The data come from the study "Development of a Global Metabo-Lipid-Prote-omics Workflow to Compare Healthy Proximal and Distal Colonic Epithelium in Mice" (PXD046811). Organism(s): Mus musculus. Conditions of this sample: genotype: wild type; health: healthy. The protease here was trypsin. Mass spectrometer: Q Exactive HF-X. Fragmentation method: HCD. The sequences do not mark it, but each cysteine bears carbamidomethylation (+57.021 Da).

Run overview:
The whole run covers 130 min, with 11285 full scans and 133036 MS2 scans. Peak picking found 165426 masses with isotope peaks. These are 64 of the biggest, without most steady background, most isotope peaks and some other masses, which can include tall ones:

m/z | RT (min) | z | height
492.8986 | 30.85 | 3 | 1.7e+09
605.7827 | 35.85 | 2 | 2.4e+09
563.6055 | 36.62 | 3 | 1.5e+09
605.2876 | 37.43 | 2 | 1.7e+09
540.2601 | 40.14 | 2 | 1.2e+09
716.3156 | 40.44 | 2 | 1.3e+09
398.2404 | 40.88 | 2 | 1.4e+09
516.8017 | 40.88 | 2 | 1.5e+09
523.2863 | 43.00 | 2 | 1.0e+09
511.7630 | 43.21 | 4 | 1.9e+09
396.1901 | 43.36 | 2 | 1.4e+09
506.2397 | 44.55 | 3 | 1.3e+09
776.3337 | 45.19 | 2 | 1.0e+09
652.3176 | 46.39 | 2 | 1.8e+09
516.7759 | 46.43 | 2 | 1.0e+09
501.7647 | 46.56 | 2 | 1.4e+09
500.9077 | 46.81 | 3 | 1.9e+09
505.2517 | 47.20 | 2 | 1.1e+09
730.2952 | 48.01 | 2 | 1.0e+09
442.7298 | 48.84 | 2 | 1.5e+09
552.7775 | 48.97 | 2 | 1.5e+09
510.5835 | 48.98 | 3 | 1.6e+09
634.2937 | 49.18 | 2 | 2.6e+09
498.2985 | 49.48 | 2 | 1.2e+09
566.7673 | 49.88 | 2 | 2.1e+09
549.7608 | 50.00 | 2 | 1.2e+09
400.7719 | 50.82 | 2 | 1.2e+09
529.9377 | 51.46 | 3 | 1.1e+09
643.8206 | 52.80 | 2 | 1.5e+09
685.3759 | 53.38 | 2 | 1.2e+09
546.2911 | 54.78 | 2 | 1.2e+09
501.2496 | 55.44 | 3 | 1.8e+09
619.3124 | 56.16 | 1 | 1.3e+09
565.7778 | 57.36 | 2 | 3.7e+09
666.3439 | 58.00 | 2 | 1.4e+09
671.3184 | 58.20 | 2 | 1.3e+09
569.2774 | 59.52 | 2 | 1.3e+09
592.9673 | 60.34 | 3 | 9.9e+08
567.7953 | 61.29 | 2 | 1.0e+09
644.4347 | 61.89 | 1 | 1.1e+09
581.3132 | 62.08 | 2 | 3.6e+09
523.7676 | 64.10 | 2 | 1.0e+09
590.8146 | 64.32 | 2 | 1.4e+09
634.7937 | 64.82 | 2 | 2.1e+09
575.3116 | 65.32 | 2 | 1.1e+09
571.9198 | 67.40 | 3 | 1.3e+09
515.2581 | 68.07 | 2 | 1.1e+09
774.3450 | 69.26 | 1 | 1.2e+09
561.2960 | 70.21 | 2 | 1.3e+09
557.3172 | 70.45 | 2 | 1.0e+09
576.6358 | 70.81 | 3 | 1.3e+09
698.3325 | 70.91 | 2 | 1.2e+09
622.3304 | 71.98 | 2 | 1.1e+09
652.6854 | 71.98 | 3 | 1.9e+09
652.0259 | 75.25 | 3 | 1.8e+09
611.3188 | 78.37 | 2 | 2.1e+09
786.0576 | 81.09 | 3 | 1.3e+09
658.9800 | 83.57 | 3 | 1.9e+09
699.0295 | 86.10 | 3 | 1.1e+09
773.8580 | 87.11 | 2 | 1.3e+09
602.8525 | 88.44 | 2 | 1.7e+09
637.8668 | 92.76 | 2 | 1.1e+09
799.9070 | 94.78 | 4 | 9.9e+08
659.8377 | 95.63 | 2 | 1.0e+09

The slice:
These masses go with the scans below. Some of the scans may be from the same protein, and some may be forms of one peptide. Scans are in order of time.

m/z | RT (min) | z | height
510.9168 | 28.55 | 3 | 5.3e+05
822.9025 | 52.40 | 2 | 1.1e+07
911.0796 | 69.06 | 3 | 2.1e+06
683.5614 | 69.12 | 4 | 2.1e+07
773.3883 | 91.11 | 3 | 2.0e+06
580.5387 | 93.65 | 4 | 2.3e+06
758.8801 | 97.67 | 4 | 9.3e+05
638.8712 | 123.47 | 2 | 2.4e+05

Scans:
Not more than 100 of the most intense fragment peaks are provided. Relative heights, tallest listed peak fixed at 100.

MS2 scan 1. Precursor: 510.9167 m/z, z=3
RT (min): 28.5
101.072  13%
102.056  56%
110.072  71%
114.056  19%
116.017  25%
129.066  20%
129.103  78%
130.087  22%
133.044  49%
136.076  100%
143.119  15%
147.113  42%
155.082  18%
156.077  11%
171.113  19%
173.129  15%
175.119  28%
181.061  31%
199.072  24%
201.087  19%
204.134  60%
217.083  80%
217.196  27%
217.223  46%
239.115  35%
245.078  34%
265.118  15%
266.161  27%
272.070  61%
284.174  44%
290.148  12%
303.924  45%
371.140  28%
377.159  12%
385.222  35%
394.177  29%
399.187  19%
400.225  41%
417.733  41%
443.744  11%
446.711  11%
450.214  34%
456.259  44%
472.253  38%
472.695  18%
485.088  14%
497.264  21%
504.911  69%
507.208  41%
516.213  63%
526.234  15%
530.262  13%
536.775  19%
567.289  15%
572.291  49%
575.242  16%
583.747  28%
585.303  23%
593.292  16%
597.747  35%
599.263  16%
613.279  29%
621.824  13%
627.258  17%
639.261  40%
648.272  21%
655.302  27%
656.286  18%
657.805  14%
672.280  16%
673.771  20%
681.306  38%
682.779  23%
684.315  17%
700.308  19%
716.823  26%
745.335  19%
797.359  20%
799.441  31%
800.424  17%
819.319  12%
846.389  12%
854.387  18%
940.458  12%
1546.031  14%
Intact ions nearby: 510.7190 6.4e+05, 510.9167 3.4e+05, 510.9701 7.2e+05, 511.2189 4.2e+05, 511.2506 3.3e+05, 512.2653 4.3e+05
Peak labels:
147.113: y1+
204.134: y2+
799.441: y7+
400.225: y7++
443.744: y8++
472.253: y9++
536.775: y10++
572.291: y11++
621.824: y12++
129.103: y1-H2O+
130.087: y1-NH3+
272.070: b2-NH3+
371.140: b3-NH3+
627.258: b6-H2O+
655.302: b12-H2O++
684.315: b13-NH3++
101.072: a1+
504.911: parent-H2O+++
102.056: Imm-E
133.044: Imm-C(cam)
Candidates, best first:
1. QCVAEGSPQRVN[Deamidated]GK: confident, 98%

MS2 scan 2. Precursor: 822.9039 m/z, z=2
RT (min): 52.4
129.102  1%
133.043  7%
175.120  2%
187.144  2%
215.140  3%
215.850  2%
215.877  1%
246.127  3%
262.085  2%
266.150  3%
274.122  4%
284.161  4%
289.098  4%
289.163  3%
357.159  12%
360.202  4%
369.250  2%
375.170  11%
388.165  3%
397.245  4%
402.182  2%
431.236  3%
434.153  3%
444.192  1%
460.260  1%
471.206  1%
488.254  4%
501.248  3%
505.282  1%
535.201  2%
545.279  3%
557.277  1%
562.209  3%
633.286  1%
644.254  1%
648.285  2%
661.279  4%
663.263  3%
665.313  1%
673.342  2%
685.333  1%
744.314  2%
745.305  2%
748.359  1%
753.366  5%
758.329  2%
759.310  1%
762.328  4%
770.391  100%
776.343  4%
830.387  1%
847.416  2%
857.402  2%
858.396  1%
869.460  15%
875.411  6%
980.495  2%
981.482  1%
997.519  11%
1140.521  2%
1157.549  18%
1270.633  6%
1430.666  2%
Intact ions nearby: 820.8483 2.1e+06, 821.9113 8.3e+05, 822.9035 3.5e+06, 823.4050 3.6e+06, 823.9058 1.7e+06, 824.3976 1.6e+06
Peak labels:
175.120: y1+
289.163: y2+
360.202: y3+
431.236: y4+
545.279: y5+
673.342: y6+
770.391: y7+
869.460: y8+
997.519: y9+
1157.549: y10+
1270.633: y11+
1430.666: y12+
215.140: b2+
375.170: b3+
488.254: b4+
648.285: b5+
776.343: b6+
875.411: b7+
753.366: y7-NH3+
980.495: y9-NH3+
1140.521: y10-NH3+
357.159: b3-H2O+
758.329: b6-H2O+
857.402: b7-H2O+
187.144: a2+
460.260: a4+
847.416: a7+
246.127: int. CL-CO
262.085: int. TC
274.122: int. CL
289.098: int. CQ
388.165: int. CQV
402.182: int. LCQ
434.153: int. CLC
501.248: int. LCQV
535.201: int. TCLC
562.209: int. CLCQ
133.043: Imm-C(cam)
Candidates, best first:
1. ITCLCQVPQNAANR: confident, 99%

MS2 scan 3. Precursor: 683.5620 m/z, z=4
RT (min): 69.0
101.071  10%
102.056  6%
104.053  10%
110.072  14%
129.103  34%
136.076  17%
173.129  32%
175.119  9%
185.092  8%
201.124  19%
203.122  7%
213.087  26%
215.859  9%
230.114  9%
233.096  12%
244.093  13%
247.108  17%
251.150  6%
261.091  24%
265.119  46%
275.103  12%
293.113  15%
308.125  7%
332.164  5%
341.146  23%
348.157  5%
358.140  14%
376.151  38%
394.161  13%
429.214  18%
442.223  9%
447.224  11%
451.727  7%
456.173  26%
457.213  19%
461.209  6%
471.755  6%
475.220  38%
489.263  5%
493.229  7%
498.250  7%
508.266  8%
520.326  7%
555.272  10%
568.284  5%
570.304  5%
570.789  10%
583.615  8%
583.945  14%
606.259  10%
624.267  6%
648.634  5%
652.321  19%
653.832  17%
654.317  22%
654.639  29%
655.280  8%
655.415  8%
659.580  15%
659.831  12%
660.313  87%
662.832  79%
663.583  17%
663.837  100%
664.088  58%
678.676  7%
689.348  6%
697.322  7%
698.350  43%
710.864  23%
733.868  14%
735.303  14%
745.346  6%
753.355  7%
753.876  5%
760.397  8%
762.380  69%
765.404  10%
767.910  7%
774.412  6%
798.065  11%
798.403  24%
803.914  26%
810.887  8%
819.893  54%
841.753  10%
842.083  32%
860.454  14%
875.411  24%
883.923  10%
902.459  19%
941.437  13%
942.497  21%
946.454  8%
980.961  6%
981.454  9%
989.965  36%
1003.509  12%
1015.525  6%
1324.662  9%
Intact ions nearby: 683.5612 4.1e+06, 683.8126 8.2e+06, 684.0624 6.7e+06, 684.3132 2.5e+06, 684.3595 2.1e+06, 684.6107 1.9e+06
Peak labels:
175.119: y1+
652.321: y4+
765.404: y5+
902.459: y6+
1003.509: y7+
570.789: y8++
1324.662: y10+
662.832: y10++
442.223: y10+++
698.350: y11++
733.868: y12++
762.380: y13++
819.893: y14++
883.923: y15++
941.437: y16++
989.965: y17++
660.313: y17+++
293.113: b2+
394.161: b3+
493.229: b4+
624.267: b5+
653.832: y10-H2O++
654.317: y10-NH3++
689.348: y11-H2O++
810.887: y14-H2O++
875.411: y15-NH3++
980.961: y17-H2O++
981.454: y17-NH3++
275.103: b2-H2O+
376.151: b3-H2O+
475.220: b4-H2O+
606.259: b5-H2O+
735.303: b6-H2O+
102.056: a1+
265.119: a2+
173.129: int. TV-CO
185.092: int. PS
201.124: int. TV
213.087: int. PD
233.096: int. ME-CO
244.093: int. DQ
251.150: int. HI
261.091: int. ME
332.164: int. TVM
341.146: int. PDQ
456.173: int. PDQD
457.213: int. VMEP
461.209: int. TVME
101.071: Imm-Q
104.053: Imm-M
110.072: Imm-H
136.076: Imm-Y
Candidates, best first:
1. EYTVMEPDQDGAAPSHTHIYQWR: confident, 99%

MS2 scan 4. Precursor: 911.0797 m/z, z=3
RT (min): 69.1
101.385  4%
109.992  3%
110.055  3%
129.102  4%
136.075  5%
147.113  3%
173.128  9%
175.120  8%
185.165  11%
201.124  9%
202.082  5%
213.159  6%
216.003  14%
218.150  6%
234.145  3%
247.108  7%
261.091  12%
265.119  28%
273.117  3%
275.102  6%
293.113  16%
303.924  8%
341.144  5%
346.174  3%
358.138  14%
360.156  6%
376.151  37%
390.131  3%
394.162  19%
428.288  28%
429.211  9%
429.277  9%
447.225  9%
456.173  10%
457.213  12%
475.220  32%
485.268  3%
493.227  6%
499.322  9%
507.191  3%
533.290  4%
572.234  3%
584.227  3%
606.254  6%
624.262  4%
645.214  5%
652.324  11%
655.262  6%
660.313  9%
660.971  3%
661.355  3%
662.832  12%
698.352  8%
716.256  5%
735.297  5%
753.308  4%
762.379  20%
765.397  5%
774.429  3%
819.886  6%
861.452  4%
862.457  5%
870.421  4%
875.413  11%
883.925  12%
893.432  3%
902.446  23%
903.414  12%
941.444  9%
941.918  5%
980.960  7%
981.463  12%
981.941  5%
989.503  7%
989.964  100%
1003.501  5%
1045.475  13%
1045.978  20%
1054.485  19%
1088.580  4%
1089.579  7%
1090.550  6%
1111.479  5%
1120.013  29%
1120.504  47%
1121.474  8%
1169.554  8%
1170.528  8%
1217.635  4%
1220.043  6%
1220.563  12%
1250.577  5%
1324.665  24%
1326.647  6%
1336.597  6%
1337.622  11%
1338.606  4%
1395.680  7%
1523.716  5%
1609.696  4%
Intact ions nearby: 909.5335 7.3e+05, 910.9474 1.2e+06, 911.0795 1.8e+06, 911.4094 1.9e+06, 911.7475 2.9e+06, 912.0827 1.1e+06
Same neutral mass as scan 3, in a different charge state and at about the same time. Shared peaks include that scan's y10+, y10++, y11++, y13++, y14++, y15++, y16++ and y17++.
Peak labels:
175.120: y1+
652.324: y4+
765.397: y5+
902.446: y6+
1003.501: y7+
1324.665: y10+
662.832: y10++
1395.680: y11+
698.352: y11++
762.379: y13++
819.886: y14++
883.925: y15++
941.444: y16++
989.964: y17++
1054.485: y18++
1120.013: y19++
1169.554: y20++
1220.043: y21++
293.113: b2+
394.162: b3+
493.227: b4+
624.262: b5+
753.308: b6+
875.413: y15-NH3++
980.960: y17-H2O++
981.463: y17-NH3++
1045.475: y18-H2O++
1045.978: y18-NH3++
1111.479: y19-NH3++
275.102: b2-H2O+
376.151: b3-H2O+
475.220: b4-H2O+
606.254: b5-H2O+
735.297: b6-H2O+
265.119: a2+
173.128: int. TV-CO
201.124: int. TV
261.091: int. ME
341.144: int. PDQ
456.173: int. PDQD
457.213: int. VMEP
136.075: Imm-Y
Candidates, best first:
1. EYTVMEPDQDGAAPSHTHIYQWR: confident, 99%

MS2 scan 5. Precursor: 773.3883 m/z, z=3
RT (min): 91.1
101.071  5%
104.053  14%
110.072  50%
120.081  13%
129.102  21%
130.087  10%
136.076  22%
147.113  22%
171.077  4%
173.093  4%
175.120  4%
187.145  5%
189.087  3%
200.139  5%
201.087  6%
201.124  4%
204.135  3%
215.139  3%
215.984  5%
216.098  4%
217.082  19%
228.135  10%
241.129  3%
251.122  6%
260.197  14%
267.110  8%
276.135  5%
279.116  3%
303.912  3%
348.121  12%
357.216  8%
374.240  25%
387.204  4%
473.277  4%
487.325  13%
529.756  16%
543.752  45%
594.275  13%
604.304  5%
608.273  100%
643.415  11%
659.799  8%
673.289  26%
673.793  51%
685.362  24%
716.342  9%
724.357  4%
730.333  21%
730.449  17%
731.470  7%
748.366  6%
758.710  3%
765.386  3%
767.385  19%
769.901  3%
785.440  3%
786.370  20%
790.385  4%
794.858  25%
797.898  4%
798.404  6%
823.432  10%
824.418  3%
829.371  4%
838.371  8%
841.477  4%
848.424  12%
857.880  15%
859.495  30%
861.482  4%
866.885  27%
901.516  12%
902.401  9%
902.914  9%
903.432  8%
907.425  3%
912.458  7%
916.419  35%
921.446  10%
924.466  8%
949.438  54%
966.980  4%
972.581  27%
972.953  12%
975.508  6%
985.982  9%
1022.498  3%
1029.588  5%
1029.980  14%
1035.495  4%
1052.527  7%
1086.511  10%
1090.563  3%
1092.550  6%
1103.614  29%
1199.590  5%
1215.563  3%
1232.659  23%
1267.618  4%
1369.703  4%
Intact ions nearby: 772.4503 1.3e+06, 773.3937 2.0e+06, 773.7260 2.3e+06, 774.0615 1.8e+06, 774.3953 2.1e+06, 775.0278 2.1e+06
Peak labels:
147.113: y1+
260.197: y2+
374.240: y3+
487.325: y4+
643.415: y6+
730.449: y7+
859.495: y8+
972.581: y9+
1103.614: y10+
1232.659: y11+
1369.703: y12+
685.362: y12++
823.432: y14++
387.204: b3+
673.289: b6+
786.370: b7+
949.438: b8+
543.752: b9++
608.273: b10++
673.793: b11++
730.333: b12++
794.858: b13++
838.371: b14++
866.885: b15++
916.419: b16++
972.953: b17++
1029.980: b18++
129.102: y1-H2O+
130.087: y1-NH3+
357.216: y3-NH3+
841.477: y8-H2O+
1022.498: y18-NH3++
241.129: b2-NH3+
829.371: b14-H2O++
857.880: b15-H2O++
921.446: a8+
767.385: parent-H2O+++
200.139: int. IN-CO
228.135: int. IN
267.110: int. HE
104.053: Imm-M
110.072: Imm-H
136.076: Imm-Y
Candidates, best first:
1. TREGNDLYHEMIESGVINLK: confident, 99%
Another precursor seems to contribute: TDMFQTVDLYEGK (2+, m/z 773.86): y2+ 204.135, b2+ 217.082, b3+ 348.121, y6+ 724.357, y8+ 924.466, y9+ 1052.527, y10+ 1199.590

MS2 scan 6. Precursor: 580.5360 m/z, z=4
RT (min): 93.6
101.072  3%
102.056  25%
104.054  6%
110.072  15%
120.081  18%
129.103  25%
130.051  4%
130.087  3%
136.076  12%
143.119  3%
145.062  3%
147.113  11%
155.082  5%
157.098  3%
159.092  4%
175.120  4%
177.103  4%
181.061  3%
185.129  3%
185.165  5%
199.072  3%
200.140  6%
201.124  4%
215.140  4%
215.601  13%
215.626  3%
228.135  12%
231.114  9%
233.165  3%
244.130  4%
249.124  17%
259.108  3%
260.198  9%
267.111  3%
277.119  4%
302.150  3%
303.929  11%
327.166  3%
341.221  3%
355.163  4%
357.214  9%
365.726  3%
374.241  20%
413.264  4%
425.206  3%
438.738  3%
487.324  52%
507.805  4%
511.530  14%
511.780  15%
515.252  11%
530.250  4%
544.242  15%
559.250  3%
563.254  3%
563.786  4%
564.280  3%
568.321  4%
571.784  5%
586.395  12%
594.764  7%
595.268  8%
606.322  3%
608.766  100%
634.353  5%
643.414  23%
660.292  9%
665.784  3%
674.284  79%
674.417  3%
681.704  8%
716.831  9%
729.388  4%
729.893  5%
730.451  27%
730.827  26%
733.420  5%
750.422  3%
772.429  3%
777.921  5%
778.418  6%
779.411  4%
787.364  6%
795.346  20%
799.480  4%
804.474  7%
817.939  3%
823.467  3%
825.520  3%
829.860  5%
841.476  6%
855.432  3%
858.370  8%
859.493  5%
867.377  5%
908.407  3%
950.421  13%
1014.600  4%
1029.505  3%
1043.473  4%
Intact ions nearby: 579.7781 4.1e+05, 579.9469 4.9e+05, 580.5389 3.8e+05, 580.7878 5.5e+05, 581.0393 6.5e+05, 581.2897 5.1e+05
Relative to scan 5, the neutral mass is about 0.97 Da heavier. Shared peaks include that scan's y1+, y2+, y3+, y4+, y6+, y7+ and y8+. Shifted by that mass, divided by the ion's charge: scan 5's b8+ to 950.421, b9++ to 544.242, b10++ to 608.766, b12++ to 730.827, b13++ to 795.346.
Peak labels:
147.113: y1+
260.198: y2+
374.241: y3+
487.324: y4+
586.395: y5+
643.414: y6+
730.451: y7+
365.726: y7++
859.493: y8+
559.250: b5+
674.284: b6+
787.364: b7+
950.421: b8+
544.242: b9++
608.766: b10++
730.827: b12++
795.346: b13++
867.377: b15++
129.103: y1-H2O+
130.087: y1-NH3+
357.214: y3-NH3+
841.476: y8-H2O+
665.784: b11-NH3++
829.860: b14-H2O++
858.370: b15-H2O++
908.407: b16-NH3++
145.062: int. SG
157.098: int. GV
200.140: int. IN-CO
228.135: int. IN
244.130: int. SGV
267.111: int. HE
341.221: int. INL
102.056: Imm-E
104.054: Imm-M
110.072: Imm-H
136.076: Imm-Y
Candidates, best first:
1. TREGN[Deamidated]DLYHEMIESGVINLK: probable, 95%

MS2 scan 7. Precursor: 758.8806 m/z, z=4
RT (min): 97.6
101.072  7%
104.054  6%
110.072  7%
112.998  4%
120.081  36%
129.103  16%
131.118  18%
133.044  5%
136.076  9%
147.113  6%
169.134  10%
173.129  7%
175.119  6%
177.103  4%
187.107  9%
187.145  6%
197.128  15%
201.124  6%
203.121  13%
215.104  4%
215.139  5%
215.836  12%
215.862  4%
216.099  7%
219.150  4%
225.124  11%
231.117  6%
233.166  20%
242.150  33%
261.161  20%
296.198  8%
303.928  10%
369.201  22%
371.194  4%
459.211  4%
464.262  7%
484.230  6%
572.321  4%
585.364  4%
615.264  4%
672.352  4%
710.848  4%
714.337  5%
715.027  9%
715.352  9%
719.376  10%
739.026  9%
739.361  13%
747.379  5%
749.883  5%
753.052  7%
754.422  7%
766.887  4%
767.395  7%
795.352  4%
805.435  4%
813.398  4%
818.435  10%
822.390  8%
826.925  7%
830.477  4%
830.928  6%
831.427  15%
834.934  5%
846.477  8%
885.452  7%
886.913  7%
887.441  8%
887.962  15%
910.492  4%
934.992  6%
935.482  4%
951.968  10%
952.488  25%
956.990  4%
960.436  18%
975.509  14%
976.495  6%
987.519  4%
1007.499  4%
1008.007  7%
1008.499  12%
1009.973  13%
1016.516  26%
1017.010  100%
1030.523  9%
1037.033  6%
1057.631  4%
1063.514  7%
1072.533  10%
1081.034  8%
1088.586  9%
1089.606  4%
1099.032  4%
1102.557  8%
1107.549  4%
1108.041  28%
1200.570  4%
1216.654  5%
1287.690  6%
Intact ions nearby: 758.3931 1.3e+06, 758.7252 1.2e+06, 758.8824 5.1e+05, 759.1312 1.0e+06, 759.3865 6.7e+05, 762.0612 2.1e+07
Peak labels:
175.119: y1+
369.201: y3+
484.230: y4+
615.264: y5+
714.337: y6+
813.398: y7+
1063.514: y9+
1200.570: y10+
822.390: y14++
886.913: y15++
960.436: y16++
1009.973: y17++
1108.041: y19++
739.026: y19+++
261.161: b2+
719.376: b7+
818.435: b8+
1099.032: y19-H2O++
976.495: b18-H2O++
233.166: a2+
296.198: int. VPV
101.072: Imm-Q
104.054: Imm-M
110.072: Imm-H
120.081: Imm-F
136.076: Imm-Y
739.361: y19+++ isotope
Candidates, best first:
1. IFVGSSQVPVVFENTDLHSYVVMN[Deamidated]HGR: confident, 99%

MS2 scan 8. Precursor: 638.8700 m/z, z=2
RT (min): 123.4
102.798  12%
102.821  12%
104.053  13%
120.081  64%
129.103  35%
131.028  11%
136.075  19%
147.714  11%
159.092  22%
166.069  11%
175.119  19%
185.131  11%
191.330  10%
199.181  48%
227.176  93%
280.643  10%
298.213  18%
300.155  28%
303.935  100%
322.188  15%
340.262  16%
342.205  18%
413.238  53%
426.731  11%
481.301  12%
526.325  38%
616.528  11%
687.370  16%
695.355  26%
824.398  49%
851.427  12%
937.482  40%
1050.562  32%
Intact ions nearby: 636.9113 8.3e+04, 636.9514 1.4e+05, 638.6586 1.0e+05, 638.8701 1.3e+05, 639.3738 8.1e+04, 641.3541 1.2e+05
Peak labels:
175.119: y1+
322.188: y2+
695.355: y5+
824.398: y6+
937.482: y7+
1050.562: y8+
227.176: b2+
340.262: b3+
199.181: a2+
104.053: Imm-M
120.081: Imm-F
Candidates, best first:
1. LLLLEMIEFR: confident, 99%

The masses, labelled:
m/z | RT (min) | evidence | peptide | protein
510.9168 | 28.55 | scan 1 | QCVAEGSPQRVN[Deamidated]GK | Nid1
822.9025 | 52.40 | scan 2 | ITCLCQVPQNAANR | Aars1
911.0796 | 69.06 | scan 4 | EYTVMEPDQDGAAPSHTHIYQWR | Nid1
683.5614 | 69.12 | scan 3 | EYTVMEPDQDGAAPSHTHIYQWR | Nid1
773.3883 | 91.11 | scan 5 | TREGNDLYHEMIESGVINLK | Atp5f1b
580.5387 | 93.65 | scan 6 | TREGN[Deamidated]DLYHEMIESGVINLK | Atp5f1b
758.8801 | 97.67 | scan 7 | IFVGSSQVPVVFENTDLHSYVVMN[Deamidated]HGR | Nid1
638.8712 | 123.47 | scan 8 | LLLLEMIEFR | Mif4gd

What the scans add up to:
- Scans 1, 3, 4 and 7: 3 peptides of Nidogen-1 (Nid1, P10493). These scans cover residues 422-435, 440-466 and 586-608 of its 1245 residues.